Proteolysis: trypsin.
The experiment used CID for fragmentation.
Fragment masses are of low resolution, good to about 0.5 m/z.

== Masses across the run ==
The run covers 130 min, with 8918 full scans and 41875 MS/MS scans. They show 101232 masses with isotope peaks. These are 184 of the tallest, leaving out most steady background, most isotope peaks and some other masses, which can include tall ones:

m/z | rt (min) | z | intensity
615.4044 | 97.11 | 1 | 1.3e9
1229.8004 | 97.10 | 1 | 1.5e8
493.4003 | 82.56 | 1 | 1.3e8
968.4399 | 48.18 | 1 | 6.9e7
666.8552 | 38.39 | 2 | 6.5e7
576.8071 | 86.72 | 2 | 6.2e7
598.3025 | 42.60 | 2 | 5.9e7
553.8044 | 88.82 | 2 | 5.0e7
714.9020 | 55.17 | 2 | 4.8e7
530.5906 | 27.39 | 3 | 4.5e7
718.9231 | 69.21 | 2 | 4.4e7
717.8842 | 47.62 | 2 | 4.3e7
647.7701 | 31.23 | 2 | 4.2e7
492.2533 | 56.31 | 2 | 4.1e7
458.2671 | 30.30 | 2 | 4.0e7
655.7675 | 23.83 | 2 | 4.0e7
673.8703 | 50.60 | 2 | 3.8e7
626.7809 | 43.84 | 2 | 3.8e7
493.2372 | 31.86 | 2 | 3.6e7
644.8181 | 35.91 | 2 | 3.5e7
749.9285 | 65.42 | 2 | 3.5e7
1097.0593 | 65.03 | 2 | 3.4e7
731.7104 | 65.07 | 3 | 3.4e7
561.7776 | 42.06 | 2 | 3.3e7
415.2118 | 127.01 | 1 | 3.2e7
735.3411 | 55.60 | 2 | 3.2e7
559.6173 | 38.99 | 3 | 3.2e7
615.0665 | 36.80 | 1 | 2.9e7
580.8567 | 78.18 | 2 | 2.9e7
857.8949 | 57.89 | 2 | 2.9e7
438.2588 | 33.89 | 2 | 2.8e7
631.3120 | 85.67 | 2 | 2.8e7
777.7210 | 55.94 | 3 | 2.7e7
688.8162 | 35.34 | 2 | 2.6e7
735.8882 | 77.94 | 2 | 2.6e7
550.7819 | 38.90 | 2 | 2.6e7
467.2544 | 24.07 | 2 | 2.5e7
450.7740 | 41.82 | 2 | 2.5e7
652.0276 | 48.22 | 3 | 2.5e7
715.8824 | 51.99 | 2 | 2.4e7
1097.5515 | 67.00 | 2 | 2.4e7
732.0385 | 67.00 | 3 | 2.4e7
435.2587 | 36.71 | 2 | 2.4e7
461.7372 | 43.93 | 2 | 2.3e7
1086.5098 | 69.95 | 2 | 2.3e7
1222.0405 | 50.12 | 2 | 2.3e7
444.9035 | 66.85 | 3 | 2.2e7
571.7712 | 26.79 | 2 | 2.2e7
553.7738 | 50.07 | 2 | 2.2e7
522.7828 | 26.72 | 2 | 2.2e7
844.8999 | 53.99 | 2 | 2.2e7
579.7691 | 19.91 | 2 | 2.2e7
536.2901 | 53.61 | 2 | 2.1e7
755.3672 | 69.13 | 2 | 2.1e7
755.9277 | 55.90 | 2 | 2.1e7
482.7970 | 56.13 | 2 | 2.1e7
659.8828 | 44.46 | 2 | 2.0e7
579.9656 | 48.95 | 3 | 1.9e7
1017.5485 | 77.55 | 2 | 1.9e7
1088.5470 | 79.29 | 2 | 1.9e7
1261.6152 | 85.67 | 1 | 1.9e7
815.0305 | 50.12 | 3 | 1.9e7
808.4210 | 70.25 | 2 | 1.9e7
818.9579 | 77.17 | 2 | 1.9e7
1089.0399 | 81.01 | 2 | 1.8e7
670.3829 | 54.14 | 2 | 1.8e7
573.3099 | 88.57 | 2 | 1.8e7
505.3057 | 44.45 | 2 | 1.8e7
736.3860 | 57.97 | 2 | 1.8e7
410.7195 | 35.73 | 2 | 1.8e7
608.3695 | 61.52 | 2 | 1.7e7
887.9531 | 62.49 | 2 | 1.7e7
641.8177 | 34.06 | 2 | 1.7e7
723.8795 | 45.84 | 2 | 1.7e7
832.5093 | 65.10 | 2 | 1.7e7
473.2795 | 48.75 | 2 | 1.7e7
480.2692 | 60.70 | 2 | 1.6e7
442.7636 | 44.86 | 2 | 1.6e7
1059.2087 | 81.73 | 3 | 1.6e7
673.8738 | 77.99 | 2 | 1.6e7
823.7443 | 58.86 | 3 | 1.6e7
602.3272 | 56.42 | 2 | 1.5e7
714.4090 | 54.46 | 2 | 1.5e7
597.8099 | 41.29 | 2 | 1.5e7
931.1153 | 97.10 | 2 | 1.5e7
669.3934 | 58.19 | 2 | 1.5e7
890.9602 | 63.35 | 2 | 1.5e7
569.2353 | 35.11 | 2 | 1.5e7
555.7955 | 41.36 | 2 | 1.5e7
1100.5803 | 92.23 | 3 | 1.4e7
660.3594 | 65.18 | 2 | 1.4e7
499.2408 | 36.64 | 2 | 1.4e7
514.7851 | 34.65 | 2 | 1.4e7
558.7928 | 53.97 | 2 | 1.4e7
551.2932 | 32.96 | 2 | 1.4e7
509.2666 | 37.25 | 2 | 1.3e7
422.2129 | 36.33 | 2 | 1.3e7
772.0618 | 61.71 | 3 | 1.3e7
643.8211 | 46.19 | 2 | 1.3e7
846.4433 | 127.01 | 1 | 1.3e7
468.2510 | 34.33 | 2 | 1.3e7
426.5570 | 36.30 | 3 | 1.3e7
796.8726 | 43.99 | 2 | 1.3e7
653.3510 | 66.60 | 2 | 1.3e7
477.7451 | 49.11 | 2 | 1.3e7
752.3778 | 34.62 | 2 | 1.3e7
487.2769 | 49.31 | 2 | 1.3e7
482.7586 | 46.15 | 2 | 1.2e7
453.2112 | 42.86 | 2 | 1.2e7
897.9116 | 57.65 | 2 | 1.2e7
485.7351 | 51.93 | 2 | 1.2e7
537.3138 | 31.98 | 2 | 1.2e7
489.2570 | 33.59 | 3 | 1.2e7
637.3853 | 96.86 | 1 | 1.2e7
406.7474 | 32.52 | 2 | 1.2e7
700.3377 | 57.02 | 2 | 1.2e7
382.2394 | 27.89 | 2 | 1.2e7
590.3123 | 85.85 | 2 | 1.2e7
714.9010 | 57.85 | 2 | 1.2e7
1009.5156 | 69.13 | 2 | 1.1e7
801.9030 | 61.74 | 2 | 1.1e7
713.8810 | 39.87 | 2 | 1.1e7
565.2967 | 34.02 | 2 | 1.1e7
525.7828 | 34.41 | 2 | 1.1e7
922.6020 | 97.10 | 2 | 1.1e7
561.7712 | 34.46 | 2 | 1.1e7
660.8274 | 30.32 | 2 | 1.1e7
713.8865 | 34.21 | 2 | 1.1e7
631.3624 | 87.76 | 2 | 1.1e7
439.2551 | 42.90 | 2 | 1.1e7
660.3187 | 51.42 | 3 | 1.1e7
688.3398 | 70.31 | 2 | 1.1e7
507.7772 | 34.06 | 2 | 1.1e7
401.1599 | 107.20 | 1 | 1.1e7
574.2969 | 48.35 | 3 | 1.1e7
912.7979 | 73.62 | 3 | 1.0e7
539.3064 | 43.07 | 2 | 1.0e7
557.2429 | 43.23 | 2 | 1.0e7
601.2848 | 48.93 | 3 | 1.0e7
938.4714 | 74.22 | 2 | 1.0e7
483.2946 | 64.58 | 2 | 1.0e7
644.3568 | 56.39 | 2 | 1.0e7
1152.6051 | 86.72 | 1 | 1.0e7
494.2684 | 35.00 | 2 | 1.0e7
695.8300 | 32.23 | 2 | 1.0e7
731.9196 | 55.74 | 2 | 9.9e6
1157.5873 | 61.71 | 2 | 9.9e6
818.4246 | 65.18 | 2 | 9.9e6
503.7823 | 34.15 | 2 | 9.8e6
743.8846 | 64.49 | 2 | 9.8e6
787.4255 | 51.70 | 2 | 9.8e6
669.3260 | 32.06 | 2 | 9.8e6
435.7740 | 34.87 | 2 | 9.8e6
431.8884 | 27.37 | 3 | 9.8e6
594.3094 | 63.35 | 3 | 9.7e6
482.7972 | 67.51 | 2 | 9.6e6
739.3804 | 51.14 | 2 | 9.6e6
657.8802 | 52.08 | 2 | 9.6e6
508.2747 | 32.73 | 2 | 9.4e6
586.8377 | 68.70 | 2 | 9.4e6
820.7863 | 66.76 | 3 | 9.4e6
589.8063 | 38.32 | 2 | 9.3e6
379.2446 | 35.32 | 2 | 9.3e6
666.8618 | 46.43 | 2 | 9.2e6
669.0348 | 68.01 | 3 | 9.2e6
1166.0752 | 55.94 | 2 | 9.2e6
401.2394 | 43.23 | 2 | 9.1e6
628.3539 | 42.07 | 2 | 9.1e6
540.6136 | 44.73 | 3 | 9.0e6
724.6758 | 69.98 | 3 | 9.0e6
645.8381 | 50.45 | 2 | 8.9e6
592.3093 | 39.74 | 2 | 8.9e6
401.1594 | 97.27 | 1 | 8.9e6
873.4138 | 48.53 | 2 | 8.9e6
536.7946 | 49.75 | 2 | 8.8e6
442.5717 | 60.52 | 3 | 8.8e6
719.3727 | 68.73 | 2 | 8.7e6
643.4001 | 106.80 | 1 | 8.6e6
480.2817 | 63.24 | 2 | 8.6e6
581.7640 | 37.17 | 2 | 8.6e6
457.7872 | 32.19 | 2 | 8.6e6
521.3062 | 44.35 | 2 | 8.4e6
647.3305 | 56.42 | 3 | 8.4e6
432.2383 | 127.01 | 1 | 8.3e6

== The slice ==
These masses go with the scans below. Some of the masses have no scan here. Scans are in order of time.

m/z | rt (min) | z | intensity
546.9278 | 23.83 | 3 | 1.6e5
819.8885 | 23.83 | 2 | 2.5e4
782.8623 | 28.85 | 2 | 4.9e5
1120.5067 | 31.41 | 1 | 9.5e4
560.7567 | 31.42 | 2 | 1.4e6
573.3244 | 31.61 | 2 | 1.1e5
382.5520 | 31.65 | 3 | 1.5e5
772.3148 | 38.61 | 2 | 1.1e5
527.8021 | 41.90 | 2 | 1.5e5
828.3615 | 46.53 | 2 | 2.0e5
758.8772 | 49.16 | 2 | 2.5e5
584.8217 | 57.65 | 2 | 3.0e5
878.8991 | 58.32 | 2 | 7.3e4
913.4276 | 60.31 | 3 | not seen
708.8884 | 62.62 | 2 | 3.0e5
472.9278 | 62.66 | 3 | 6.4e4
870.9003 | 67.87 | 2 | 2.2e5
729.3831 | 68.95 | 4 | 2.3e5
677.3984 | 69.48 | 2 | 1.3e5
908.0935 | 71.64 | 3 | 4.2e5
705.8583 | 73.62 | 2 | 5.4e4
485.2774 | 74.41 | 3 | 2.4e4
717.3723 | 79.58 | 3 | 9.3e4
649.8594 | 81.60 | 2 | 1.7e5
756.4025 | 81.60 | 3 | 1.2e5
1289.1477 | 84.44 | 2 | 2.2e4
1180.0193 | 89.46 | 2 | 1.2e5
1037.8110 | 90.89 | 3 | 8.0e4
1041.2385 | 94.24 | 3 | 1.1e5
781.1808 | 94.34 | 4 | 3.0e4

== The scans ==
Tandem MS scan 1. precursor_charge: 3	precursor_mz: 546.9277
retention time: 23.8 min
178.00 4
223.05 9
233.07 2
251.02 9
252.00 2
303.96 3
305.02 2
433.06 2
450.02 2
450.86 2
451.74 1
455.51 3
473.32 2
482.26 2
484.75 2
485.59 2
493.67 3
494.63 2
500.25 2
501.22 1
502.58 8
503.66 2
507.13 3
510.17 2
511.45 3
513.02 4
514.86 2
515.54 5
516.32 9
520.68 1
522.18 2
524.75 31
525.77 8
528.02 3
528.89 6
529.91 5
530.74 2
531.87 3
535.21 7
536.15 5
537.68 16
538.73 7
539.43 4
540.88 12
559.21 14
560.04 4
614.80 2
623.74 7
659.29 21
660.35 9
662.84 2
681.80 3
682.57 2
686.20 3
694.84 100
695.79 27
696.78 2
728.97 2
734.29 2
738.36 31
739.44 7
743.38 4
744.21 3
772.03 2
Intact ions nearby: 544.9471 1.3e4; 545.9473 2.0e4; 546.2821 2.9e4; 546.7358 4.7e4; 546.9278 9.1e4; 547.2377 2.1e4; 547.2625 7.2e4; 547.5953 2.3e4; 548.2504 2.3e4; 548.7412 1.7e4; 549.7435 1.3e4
Call: YSAAEPGEEVSM[+15.9949]KPK 0.98
Annotation: 482.26 y8^2 | 559.21 y10^2 | 659.29 y12^2 | 694.84 y13^2 | 738.36 y14^2 | 251.02 b2 | 522.18 b5 | 233.07 b2-H2O | 223.05 a2 | 540.88 prec-H2O^3

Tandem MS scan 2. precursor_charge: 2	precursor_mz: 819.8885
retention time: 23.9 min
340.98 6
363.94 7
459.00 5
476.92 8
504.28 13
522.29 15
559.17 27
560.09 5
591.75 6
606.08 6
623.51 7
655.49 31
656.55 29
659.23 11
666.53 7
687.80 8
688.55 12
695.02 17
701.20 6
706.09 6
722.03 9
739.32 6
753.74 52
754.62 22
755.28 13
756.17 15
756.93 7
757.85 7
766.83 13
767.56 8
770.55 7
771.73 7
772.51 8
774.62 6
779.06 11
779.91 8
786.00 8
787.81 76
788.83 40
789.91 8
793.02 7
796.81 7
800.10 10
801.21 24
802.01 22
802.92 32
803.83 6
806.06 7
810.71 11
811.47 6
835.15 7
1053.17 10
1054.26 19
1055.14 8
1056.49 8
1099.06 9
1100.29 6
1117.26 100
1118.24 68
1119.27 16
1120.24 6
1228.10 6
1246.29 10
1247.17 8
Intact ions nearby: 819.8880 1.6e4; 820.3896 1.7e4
Same neutral mass as scan 1, in a different charge state and at about the same time. The peaks in common include that scan's b5, y10^2 and y13^2.
Call: YSAAEPGEEVSM[+15.9949]KPK 0.90
Annotation: 1117.26 y10 | 559.17 y10^2 | 695.02 y13^2 | 522.29 b5 | 504.28 b5-H2O | 659.23 y12^2 or b7-NH3 | 810.71 prec-H2O^2 | 1118.24 y10 iso1

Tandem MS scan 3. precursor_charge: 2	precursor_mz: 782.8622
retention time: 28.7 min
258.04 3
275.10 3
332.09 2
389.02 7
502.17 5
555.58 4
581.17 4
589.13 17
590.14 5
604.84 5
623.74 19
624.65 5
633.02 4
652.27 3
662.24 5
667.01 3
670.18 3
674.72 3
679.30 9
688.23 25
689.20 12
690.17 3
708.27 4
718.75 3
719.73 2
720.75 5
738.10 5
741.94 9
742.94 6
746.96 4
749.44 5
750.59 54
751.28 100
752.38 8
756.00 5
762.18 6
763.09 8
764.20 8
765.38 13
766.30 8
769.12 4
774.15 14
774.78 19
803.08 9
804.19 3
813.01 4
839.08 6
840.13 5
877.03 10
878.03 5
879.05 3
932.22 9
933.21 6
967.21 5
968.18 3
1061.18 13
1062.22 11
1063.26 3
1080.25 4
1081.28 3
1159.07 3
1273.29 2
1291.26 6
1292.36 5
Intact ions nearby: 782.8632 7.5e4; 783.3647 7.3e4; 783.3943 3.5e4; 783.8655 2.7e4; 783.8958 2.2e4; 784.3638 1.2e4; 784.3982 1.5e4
Call: [+42.0106]-M[+15.9949]EGKEEDVSLGANK 0.99
Annotation: 332.09 y3 | 389.02 y4 | 502.17 y5 | 589.13 y6 | 688.23 y7 | 803.08 y8 | 932.22 y9 | 1061.18 y10 | 623.74 y12^2 | 633.02 b5 | 762.18 b6 | 877.03 b7 | 670.18 y7-H2O | 679.30 y13-H2O^2 | 774.78 prec-NH3^2 | 590.14 y6 iso1 | 689.20 y7 iso1 | 804.19 y8 iso1 | 878.03 b7 iso1 | 933.21 y9 iso1 | 1062.22 y10 iso1

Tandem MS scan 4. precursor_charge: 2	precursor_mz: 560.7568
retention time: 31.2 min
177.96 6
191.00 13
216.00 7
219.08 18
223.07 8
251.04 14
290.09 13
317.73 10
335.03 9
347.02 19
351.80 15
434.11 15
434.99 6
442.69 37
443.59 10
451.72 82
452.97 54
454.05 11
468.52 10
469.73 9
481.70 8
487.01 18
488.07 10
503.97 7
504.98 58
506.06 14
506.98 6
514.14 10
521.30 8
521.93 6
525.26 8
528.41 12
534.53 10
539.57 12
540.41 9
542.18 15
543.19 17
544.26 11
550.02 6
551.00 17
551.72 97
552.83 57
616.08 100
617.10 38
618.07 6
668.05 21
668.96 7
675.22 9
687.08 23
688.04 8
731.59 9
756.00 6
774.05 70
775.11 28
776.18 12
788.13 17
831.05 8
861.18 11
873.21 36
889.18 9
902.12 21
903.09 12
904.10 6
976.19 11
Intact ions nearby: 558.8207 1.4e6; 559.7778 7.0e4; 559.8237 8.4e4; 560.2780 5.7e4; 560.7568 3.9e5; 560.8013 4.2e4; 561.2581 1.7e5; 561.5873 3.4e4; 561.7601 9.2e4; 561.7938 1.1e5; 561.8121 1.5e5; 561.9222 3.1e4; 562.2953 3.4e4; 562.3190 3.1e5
Call: AFQSAYYDR 0.99
Annotation: 290.09 y2 | 452.97 y3 | 616.08 y4 | 687.08 y5 | 774.05 y6 | 902.12 y7 | 451.72 y7^2 | 525.26 y8^2 | 219.08 b2 | 347.02 b3 | 434.11 b4 | 504.98 b5 | 668.05 b6 | 831.05 b7 | 756.00 y6-H2O | 487.01 b5-H2O | 191.00 a2 | 551.72 prec-H2O^2 | 454.05 y3 iso1 | 506.06 b5 iso1 | 617.10 y4 iso1 | 688.04 y5 iso1 | 775.11 y6 iso1 | 903.09 y7 iso1

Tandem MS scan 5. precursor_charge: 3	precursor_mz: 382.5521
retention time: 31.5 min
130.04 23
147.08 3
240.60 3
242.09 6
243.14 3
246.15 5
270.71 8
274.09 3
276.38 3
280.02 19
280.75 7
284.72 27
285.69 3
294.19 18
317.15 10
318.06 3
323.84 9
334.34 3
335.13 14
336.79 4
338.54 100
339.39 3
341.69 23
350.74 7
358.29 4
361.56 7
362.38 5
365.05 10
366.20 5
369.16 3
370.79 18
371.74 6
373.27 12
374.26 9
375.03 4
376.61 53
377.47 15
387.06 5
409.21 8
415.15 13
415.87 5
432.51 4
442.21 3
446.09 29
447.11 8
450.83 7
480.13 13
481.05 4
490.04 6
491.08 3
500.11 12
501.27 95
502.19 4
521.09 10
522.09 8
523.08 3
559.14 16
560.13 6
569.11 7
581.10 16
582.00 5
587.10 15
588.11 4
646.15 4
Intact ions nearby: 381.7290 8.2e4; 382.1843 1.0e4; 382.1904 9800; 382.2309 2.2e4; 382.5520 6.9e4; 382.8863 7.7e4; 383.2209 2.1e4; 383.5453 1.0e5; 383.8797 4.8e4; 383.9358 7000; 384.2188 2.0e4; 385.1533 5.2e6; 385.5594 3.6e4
Call: KEELSLEAVK 0.99
Annotation: 147.08 y1 | 246.15 y2 | 317.15 y3 | 446.09 y4 | 559.14 y5 | 280.02 y5^2 | 646.15 y6 | 323.84 y6^2 | 387.06 b3 | 587.10 b5 | 294.19 b5^2 | 415.15 b7^2 | 341.69 b6-H2O^2 | 500.11 b4 or b9^2 | 376.61 prec-H2O^3 | 447.11 y4 iso1 | 560.13 y5 iso1 | 588.11 b5 iso1

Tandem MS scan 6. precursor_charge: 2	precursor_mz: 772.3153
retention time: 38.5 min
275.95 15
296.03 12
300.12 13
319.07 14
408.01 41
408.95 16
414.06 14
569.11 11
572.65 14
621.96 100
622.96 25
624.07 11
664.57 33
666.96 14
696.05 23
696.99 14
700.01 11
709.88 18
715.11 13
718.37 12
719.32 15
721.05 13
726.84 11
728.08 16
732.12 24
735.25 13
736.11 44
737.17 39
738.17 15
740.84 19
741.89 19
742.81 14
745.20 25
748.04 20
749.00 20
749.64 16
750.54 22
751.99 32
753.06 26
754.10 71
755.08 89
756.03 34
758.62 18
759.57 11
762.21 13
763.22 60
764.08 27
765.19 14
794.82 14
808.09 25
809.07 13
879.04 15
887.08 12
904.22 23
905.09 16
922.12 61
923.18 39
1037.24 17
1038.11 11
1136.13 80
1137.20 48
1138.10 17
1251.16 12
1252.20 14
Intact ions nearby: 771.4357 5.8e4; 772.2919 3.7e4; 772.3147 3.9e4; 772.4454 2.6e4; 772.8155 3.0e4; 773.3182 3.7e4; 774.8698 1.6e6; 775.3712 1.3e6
Call: EPYSTSASVDVDC[+57.0215]N 0.99
Annotation: 408.01 y3 | 621.96 y5 | 721.05 y6 | 808.09 y7 | 879.04 y8 | 736.11 b7 | 922.12 b9 | 1037.24 b10 | 1136.13 b11 | 1251.16 b12 | 275.95 y2-NH3 | 904.22 b9-H2O | 763.22 prec-H2O^2 | 408.95 y3 iso1 | 622.96 y5 iso1 | 809.07 y7 iso1 | 905.09 b9-H2O iso1 | 923.18 b9 iso1 | 1038.11 b10 iso1 | 1137.20 b11 iso1

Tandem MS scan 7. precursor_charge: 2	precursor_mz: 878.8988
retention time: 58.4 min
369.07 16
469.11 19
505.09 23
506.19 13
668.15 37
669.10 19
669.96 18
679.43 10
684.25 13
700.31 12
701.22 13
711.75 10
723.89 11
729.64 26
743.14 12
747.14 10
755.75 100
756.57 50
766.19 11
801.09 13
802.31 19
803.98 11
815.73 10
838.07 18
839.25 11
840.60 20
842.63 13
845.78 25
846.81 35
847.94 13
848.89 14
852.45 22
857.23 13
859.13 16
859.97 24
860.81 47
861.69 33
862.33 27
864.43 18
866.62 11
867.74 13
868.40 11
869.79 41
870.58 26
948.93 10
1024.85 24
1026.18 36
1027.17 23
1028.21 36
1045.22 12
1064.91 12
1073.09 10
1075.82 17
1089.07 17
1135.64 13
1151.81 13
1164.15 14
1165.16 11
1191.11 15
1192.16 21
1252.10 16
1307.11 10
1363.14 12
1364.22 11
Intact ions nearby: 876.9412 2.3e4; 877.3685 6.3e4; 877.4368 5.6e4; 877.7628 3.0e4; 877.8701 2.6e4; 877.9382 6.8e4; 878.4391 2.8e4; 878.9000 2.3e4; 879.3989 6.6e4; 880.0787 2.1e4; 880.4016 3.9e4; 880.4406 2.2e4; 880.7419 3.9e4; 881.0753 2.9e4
Call: FVFGDYM[+15.9949]NVYTEQK 0.40
Annotation: 505.09 y4 | 668.15 y5 | 1028.21 y8 | 755.75 y12^2 | 701.22 a6 | 869.79 prec-H2O^2 | 669.10 y5 iso1

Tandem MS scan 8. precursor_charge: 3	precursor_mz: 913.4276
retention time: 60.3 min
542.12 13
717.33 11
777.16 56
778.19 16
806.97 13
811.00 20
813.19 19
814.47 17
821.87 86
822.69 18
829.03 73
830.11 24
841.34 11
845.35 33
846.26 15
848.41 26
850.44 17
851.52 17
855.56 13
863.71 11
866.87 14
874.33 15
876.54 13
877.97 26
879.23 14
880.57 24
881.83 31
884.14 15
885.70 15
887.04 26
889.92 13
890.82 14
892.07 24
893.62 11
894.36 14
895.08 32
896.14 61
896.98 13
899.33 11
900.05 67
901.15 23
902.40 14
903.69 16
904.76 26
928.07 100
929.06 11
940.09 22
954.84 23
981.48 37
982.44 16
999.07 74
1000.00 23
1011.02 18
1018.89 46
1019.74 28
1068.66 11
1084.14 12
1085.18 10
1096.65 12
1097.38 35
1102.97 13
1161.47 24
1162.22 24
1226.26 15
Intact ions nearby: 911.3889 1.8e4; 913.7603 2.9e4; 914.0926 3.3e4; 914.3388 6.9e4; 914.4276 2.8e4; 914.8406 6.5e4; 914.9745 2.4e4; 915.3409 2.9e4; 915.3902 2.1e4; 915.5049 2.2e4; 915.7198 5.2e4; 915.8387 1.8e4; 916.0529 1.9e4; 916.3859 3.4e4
Call: VSTEEGVEVIM[+15.9949]EHEAAAYPFTQER 0.99
Annotation: 777.16 y6 | 848.41 y14^2 | 1018.89 y17^2 | 1068.66 y18^2 | 1097.38 y19^2 | 1161.47 y20^2 | 1226.26 y21^2 | 829.03 b15^2 | 900.05 b17^2 | 981.48 b18^2 | 778.19 y6 iso1

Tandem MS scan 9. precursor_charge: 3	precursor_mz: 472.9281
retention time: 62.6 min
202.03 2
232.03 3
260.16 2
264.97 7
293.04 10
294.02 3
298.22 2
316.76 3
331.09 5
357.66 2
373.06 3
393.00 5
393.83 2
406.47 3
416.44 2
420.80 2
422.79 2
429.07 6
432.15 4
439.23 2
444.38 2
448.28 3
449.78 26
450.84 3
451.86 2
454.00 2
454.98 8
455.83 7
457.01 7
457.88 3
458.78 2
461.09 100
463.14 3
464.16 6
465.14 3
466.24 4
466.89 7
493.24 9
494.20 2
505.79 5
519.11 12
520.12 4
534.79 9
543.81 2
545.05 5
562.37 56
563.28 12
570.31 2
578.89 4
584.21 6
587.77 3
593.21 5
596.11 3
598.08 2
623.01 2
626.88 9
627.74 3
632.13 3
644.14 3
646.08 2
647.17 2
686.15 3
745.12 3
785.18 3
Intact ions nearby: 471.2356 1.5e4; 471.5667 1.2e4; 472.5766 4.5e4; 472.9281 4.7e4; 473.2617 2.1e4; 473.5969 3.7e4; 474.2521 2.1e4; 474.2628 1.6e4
Call: IESAVGEVLSTVGR 0.99
Annotation: 232.03 y2 | 331.09 y3 | 432.15 y4 | 519.11 y5 | 686.15 b7 | 785.18 b8 | 449.78 b9^2 | 493.24 b10^2 | 534.79 b11-H2O^2 | 520.12 y5 iso1

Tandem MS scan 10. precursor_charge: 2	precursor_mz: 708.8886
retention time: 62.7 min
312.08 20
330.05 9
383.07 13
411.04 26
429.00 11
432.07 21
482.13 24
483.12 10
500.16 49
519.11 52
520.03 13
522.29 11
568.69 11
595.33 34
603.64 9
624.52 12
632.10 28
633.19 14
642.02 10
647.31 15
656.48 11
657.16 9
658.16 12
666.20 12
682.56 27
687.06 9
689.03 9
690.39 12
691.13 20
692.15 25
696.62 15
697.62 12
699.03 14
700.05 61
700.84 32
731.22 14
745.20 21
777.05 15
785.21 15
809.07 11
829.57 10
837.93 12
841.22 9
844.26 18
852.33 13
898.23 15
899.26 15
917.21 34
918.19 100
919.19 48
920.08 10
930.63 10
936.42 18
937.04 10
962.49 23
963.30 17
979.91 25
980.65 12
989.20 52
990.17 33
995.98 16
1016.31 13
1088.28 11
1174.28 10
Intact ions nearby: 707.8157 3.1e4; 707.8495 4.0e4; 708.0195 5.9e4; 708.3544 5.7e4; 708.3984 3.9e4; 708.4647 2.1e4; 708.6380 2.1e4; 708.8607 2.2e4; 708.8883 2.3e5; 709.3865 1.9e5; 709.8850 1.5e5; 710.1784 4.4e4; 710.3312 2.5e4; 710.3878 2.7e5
The same neutral mass as scan 9, in a different charge state and at about the same time. Recurring here: scan 9's b8, y4 and y5.
Call: IESAVGEVLSTVGR 0.99
Annotation: 432.07 y4 | 519.11 y5 | 632.10 y6 | 731.22 y7 | 917.21 y9 | 1016.31 y10 | 330.05 b3 | 500.16 b5 | 785.21 b8 | 312.08 b3-H2O | 383.07 b4-H2O | 482.13 b5-H2O | 700.05 prec-H2O^2 | 483.12 b5-H2O iso1 | 520.03 y5 iso1 | 633.19 y6 iso1

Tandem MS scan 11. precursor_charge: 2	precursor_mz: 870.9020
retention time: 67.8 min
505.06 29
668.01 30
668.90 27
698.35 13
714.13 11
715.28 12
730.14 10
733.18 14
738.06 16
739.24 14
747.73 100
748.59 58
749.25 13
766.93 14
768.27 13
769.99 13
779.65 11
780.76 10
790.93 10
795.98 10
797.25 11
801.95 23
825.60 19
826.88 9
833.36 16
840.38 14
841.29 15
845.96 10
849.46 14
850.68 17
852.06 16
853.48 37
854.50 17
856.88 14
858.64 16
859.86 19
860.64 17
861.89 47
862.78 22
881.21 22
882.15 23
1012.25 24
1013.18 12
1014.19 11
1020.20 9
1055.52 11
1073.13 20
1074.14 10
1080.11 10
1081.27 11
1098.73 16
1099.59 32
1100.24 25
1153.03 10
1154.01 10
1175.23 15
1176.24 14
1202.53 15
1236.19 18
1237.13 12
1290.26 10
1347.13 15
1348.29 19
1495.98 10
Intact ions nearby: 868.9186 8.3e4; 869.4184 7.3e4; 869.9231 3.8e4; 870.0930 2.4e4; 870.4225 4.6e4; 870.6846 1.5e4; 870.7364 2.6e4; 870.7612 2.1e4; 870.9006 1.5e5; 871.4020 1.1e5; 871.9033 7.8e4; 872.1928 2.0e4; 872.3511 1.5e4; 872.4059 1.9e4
Call: FVFGDYMNVYTEQK 0.99
Annotation: 505.06 y4 | 668.01 y5 | 881.21 y7 | 1012.25 y8 | 1175.23 y9 | 1290.26 y10 | 747.73 y12^2 | 797.25 y13^2 | 1073.13 b9 | 1236.19 b10 | 749.25 y6-H2O | 861.89 prec-H2O^2 | 1013.18 y8 iso1 | 1074.14 b9 iso1 | 1176.24 y9 iso1 | 1237.13 b10 iso1

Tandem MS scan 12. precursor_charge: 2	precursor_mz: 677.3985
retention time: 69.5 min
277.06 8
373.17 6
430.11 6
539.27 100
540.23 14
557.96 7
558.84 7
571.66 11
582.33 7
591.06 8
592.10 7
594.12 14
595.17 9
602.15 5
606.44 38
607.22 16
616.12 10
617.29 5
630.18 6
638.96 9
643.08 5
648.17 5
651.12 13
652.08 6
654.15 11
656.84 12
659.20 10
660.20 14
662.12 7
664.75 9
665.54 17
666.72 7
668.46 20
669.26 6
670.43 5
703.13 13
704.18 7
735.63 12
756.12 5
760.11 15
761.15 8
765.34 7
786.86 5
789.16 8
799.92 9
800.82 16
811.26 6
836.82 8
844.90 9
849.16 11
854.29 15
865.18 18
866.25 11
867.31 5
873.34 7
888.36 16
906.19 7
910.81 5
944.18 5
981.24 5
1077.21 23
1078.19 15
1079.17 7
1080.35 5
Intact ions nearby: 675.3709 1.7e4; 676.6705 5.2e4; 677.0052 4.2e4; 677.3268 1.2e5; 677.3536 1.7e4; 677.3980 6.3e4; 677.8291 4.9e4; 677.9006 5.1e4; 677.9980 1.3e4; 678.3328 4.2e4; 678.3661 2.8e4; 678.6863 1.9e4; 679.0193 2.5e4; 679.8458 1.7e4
Call: AAPAVALGSWGLLK 0.99
Annotation: 373.17 y3 | 430.11 y4 | 616.12 y5 | 703.13 y6 | 760.11 y7 | 873.34 y8 | 606.44 y12^2 | 594.12 b7 | 651.12 b8 | 981.24 b11 | 906.19 b10-H2O | 668.46 prec-H2O^2 | 652.08 b8 iso1 | 704.18 y6 iso1 | 761.15 y7 iso1

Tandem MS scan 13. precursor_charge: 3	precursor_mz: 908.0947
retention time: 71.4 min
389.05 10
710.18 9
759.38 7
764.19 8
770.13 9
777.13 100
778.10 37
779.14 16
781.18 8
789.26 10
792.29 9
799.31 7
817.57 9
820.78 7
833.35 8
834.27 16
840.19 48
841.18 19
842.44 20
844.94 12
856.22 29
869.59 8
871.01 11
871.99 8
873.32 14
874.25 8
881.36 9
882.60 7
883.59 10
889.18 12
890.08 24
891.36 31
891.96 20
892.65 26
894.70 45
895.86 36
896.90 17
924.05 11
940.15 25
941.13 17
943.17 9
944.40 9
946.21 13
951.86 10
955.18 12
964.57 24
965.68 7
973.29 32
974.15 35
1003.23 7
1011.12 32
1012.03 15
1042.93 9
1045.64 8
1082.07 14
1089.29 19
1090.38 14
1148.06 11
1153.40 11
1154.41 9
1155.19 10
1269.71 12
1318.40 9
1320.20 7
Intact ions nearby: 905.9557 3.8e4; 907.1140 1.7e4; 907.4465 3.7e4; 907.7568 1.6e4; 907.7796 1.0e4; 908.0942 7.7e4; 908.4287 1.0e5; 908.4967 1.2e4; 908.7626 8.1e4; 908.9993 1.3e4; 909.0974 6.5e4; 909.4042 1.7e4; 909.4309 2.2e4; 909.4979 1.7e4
Against scan 8, this peptide measures about 16.00 Da lighter. Shared peaks include scan 8's y6. Moved by the same mass, divided by the ion's charge: that scan's b15^2 to 820.78, b17^2 to 891.96, b18^2 to 973.29, y14^2 to 840.19, y19^2 to 1089.29.
Call: VSTEEGVEVIMEHEAAAYPFTQER 0.90
Annotation: 777.13 y6 | 940.15 y7 | 1011.12 y8 | 1082.07 y9 | 710.18 y12^2 | 840.19 y14^2 | 946.21 y16^2 | 1089.29 y19^2 | 820.78 b15^2 | 856.22 b16^2 | 891.96 b17^2 | 973.29 b18^2 | 389.05 y6^2 or a4 | 1153.40 y10 or y20^2 | 778.10 y6 iso1 | 941.13 y7 iso1 | 1012.03 y8 iso1

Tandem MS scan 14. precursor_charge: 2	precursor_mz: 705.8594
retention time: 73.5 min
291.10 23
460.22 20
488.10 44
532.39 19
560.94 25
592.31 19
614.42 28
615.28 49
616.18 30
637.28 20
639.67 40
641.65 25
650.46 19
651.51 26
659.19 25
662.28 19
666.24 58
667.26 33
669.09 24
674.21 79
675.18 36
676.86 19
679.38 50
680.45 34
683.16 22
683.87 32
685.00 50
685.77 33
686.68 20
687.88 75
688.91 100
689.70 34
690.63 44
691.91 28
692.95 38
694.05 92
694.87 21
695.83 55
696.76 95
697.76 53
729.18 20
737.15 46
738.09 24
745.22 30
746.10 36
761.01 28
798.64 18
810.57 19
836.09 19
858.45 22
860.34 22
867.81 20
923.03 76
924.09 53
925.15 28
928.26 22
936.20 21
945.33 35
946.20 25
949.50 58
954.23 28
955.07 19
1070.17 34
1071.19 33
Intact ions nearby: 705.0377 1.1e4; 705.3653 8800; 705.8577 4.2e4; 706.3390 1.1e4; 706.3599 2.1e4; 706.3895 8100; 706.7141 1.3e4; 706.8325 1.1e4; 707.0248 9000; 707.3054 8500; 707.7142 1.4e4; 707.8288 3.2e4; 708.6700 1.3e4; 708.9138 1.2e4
Call: GGILFWADM[+15.9949]LGSK 0.99
Annotation: 291.10 y3 | 666.24 y6 | 737.15 y7 | 923.03 y8 | 1070.17 y9 | 592.31 y10^2 | 488.10 b5 | 674.21 b6 | 745.22 b7 | 860.34 b8 | 460.22 a5 | 696.76 prec-H2O^2 | 667.26 y6 iso1 | 675.18 b6 iso1 | 738.09 y7 iso1 | 924.09 y8 iso1

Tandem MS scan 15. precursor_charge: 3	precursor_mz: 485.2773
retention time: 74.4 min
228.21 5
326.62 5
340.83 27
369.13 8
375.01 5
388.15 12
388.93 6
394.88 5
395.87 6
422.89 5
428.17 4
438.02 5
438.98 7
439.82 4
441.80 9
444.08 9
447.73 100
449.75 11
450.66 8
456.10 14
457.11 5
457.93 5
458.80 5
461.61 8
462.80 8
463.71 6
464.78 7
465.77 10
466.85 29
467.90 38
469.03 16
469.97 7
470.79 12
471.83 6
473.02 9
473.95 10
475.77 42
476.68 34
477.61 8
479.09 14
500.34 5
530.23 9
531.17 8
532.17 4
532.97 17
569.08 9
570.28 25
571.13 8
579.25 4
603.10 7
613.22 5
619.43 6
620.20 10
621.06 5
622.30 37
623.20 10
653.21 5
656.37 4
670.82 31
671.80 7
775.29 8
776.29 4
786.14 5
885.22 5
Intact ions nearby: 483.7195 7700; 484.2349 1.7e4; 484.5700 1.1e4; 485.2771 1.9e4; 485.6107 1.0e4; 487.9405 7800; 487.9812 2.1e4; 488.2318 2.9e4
Call: LPAIVEYVLSGHR 0.99
Annotation: 369.13 y3 | 456.10 y4 | 569.08 y5 | 530.23 y9^2 | 622.30 y11^2 | 670.82 y12^2 | 447.73 y12^3 | 457.11 y4 iso1

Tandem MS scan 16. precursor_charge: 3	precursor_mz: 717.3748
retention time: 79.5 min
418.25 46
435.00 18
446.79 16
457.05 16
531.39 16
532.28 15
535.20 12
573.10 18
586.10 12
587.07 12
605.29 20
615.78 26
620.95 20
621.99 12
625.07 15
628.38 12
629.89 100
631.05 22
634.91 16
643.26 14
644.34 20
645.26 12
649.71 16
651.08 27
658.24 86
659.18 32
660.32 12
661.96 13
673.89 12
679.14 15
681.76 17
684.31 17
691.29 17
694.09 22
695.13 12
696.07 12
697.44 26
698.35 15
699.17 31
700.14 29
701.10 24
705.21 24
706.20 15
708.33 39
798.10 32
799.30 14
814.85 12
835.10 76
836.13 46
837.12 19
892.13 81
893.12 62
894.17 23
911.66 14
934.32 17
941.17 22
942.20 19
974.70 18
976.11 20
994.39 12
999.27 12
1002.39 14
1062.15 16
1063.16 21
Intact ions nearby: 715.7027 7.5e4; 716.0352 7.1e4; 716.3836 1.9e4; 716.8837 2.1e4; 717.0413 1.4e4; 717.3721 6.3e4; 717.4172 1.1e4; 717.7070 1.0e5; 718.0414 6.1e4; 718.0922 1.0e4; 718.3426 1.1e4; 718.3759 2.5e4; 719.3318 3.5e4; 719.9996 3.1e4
Call: LGKN[+0.9840]GVEEIFGLGPLSDFEK 0.60
Annotation: 625.07 y5 | 835.10 y7 | 418.25 y7^2 | 892.13 y8 | 1062.15 y10 | 605.29 y11^2 | 699.17 b7 | 941.17 b9 | 573.10 b11^2 | 629.89 b12^2 | 658.24 b13^2 | 1002.39 b19^2 | 836.13 y7 iso1

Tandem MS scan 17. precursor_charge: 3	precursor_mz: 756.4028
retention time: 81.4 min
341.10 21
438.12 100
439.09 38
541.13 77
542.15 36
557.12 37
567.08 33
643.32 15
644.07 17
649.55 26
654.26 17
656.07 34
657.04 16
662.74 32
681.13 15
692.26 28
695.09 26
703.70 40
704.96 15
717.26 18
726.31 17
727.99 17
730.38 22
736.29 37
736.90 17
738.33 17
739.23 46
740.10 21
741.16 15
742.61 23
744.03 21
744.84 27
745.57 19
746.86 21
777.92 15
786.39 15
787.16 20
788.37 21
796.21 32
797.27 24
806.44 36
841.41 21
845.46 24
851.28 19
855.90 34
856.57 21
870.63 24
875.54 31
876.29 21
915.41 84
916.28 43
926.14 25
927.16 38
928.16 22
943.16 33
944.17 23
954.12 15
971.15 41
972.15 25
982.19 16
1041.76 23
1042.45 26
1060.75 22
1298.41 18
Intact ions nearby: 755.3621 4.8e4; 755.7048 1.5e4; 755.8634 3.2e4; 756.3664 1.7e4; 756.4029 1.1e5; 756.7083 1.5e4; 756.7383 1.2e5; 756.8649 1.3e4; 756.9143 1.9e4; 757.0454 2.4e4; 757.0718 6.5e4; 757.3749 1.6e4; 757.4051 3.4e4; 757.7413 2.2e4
Call: ALDSGIVAQAALDVFTQEPPPK 0.99
Annotation: 341.10 y3 | 438.12 y4 | 567.08 y5 | 695.09 y6 | 796.21 y7 | 943.16 y8 | 1042.45 y9 | 806.44 y15^2 | 855.90 y16^2 | 1041.76 y20^2 | 557.12 b6 | 656.07 b7 | 662.74 b14^2 | 736.29 b15^2 | 787.16 b16^2 | 851.28 b17^2 | 915.41 b18^2 | 1060.75 b21^2 | 777.92 b16-H2O^2 | 926.14 b10 or y8-NH3 | 439.09 y4 iso1 | 657.04 b7 iso1 | 944.17 y8 iso1

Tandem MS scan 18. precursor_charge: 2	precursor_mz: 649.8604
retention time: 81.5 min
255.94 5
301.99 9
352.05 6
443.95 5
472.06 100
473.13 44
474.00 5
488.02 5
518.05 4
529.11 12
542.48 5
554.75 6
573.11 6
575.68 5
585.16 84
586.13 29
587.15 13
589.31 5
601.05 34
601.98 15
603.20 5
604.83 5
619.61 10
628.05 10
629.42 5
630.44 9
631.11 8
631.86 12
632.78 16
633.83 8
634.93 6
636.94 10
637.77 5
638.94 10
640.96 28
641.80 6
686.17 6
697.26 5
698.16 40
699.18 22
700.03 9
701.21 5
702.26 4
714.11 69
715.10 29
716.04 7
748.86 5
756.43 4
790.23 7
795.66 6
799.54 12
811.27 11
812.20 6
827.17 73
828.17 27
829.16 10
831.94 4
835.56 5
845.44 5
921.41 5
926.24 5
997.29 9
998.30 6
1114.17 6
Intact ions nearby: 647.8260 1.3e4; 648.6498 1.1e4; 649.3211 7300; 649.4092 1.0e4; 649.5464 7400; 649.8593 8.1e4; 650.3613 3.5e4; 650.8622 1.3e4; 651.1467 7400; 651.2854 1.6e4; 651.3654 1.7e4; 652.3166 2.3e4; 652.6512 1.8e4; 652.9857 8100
Call: DWADLIIPISR 0.99
Annotation: 472.06 y4 | 585.16 y5 | 698.16 y6 | 811.27 y7 | 997.29 y9 | 301.99 b2 | 488.02 b4 | 601.05 b5 | 714.11 b6 | 827.17 b7 | 573.11 a5 | 686.17 a6 | 640.96 prec-H2O^2 | 586.13 y5 iso1 | 601.98 b5 iso1 | 699.18 y6 iso1 | 715.10 b6 iso1 | 812.20 y7 iso1 | 828.17 b7 iso1 | 998.30 y9 iso1

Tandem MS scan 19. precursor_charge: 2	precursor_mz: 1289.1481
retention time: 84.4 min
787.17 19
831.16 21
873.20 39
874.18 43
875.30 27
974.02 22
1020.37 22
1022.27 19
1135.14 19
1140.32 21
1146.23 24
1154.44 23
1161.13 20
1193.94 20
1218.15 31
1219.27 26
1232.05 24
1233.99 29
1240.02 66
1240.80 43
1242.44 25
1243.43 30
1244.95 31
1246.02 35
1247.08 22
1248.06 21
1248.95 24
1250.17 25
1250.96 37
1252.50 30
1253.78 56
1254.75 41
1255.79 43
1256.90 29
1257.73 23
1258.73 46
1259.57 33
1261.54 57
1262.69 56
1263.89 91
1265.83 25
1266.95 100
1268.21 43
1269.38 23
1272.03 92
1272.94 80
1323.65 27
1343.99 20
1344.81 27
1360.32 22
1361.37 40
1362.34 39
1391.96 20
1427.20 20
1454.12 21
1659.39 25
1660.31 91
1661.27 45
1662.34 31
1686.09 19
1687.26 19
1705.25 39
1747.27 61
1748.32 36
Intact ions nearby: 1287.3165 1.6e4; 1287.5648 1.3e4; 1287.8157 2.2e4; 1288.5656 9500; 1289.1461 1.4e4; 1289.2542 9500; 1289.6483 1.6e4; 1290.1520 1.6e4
Call: EEFLIQASPSDPENFPFVVLGNK 0.45; EEFLIQASPSDPENFPFVVIGNK 0.45
Annotation, taking the likeliest candidate: 1263.89 y11 | 1660.31 y15 | 1747.27 y16 | 1705.25 b15 | 1343.99 y12-NH3 | 1661.27 y15 iso1 | 1748.32 y16 iso1

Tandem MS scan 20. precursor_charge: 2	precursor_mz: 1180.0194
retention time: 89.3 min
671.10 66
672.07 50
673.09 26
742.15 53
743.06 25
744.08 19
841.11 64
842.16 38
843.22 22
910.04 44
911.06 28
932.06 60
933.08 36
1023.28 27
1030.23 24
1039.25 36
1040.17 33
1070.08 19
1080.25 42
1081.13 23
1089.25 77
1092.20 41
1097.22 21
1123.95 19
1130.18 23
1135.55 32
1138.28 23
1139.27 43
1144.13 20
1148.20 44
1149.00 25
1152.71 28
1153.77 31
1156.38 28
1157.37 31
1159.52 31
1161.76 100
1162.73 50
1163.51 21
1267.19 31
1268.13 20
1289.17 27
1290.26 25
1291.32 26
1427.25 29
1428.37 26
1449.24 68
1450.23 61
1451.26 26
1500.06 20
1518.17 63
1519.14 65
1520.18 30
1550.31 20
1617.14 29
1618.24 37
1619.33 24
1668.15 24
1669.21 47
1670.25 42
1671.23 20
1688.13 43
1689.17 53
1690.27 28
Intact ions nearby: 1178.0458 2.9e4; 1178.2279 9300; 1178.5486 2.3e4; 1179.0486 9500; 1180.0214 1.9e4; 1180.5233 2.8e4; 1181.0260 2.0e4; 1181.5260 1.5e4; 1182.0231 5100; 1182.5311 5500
Call: no confident match

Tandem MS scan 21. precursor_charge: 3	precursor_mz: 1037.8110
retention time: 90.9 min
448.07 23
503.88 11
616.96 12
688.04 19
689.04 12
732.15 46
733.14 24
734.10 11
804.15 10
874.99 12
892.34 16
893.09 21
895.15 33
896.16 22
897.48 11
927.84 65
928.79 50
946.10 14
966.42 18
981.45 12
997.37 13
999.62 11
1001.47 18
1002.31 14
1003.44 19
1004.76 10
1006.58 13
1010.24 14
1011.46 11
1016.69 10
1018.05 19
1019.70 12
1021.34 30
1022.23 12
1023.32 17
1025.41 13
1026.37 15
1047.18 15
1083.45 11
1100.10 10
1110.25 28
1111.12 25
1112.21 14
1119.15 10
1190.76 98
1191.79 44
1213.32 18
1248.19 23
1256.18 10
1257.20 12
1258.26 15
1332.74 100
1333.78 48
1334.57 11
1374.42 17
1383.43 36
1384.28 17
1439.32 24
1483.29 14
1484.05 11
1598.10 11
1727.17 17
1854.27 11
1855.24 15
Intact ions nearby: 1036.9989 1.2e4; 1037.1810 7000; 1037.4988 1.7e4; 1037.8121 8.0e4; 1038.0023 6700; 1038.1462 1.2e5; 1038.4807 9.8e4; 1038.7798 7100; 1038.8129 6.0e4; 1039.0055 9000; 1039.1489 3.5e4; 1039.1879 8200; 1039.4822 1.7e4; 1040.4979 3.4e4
Call: C[+39.9949]FVGGLAWATDDHALEGAFSQYGQVTEAK 0.65
Annotation: 448.07 y4 | 732.15 y7 | 895.15 y8 | 1023.32 y9 | 1110.25 y10 | 1257.20 y11 | 1119.15 y21^2 | 503.88 b5 | 616.96 b6 | 688.04 b7 | 892.34 b17^2 | 927.84 b18^2 | 1001.47 b19^2 | 1190.76 b22^2 | 1383.43 b26^2 | 1483.29 b28^2 | 1258.26 b12-H2O | 1332.74 b25^2 or y25^2 | 733.14 y7 iso1 | 896.16 y8 iso1 | 1111.12 y10 iso1

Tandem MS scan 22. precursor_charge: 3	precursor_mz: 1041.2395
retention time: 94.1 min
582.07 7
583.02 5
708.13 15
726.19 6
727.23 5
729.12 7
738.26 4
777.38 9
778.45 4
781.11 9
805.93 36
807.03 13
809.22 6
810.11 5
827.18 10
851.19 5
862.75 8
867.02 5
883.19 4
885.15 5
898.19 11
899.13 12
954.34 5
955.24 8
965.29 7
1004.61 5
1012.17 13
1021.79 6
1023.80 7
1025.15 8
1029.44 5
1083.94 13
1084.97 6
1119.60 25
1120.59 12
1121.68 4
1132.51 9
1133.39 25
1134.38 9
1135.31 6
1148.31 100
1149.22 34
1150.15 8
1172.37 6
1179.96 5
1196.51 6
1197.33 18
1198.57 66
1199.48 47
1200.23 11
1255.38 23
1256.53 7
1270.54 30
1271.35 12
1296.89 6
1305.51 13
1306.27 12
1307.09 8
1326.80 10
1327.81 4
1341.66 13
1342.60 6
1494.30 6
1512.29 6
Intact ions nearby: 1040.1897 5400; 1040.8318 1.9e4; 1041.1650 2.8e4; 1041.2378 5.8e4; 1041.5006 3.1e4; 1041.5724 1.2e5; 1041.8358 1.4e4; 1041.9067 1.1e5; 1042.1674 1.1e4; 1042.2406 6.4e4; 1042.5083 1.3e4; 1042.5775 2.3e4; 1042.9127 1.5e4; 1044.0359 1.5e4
Call: IVDLATLTGAC[+57.0215]VIALGPSIAGVFTPHDTLAK 0.99
Annotation: 1029.44 y9 | 729.12 y14^2 | 777.38 y15^2 | 805.93 y16^2 | 862.75 y17^2 | 898.19 y18^2 | 1083.94 y21^2 | 1119.60 y22^2 | 1148.31 y23^2 | 1198.57 y24^2 | 1255.38 y25^2 | 1305.51 y26^2 | 1341.66 y27^2

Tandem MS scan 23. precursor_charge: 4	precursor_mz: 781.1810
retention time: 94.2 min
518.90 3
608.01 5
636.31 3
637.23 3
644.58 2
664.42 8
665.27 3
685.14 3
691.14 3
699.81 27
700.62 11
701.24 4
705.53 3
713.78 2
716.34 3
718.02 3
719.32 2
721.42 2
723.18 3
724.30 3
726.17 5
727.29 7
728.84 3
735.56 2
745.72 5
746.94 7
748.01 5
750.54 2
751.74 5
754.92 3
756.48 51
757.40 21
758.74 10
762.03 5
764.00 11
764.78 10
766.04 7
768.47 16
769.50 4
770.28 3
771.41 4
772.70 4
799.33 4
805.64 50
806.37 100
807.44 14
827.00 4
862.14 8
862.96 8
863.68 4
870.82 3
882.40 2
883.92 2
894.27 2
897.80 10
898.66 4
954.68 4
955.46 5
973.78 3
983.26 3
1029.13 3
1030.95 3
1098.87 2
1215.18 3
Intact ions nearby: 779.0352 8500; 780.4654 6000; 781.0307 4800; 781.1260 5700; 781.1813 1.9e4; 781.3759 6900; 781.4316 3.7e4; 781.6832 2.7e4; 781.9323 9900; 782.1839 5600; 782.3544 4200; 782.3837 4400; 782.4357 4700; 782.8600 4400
Call: IVDLATLTGAC[+57.0215]VIALGPSIAGVFTPHDTLAK 0.98
Annotation: 882.40 y8 | 806.37 y16^2 | 897.80 y18^2 | 955.46 b10 | 699.81 b14^2 | 756.48 b15^2 | 768.47 y15-H2O^2

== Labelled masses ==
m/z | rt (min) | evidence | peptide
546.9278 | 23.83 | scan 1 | YSAAEPGEEVSM[+15.9949]KPK
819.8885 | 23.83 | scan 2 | YSAAEPGEEVSM[+15.9949]KPK
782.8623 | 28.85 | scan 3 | [+42.0106]-M[+15.9949]EGKEEDVSLGANK
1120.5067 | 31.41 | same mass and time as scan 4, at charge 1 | AFQSAYYDR
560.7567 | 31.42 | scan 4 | AFQSAYYDR
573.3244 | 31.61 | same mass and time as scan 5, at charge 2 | KEELSLEAVK
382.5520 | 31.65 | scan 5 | KEELSLEAVK
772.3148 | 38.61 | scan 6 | EPYSTSASVDVDC[+57.0215]N
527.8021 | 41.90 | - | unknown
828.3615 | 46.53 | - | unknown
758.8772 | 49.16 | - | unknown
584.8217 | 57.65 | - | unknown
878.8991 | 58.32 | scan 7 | FVFGDYM[+15.9949]NVYTEQK (only a guess)
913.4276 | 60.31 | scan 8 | VSTEEGVEVIM[+15.9949]EHEAAAYPFTQER
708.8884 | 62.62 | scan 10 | IESAVGEVLSTVGR
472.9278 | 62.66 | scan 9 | IESAVGEVLSTVGR
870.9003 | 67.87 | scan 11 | FVFGDYMNVYTEQK
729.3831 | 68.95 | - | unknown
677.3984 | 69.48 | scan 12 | AAPAVALGSWGLLK
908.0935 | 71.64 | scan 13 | VSTEEGVEVIMEHEAAAYPFTQER
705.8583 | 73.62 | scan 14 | GGILFWADM[+15.9949]LGSK
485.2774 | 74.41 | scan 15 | LPAIVEYVLSGHR
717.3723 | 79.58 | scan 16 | LGKN[+0.9840]GVEEIFGLGPLSDFEK (uncertain)
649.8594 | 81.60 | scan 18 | DWADLIIPISR
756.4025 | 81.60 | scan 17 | ALDSGIVAQAALDVFTQEPPPK
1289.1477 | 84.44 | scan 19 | EEFLIQASPSDPENFPFVVLGNK (I or L uncertain)
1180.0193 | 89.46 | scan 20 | unknown
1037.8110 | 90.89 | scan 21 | C[+39.9949]FVGGLAWATDDHALEGAFSQYGQVTEAK (uncertain)
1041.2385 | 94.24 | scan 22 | IVDLATLTGAC[+57.0215]VIALGPSIAGVFTPHDTLAK
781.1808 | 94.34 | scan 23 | IVDLATLTGAC[+57.0215]VIALGPSIAGVFTPHDTLAK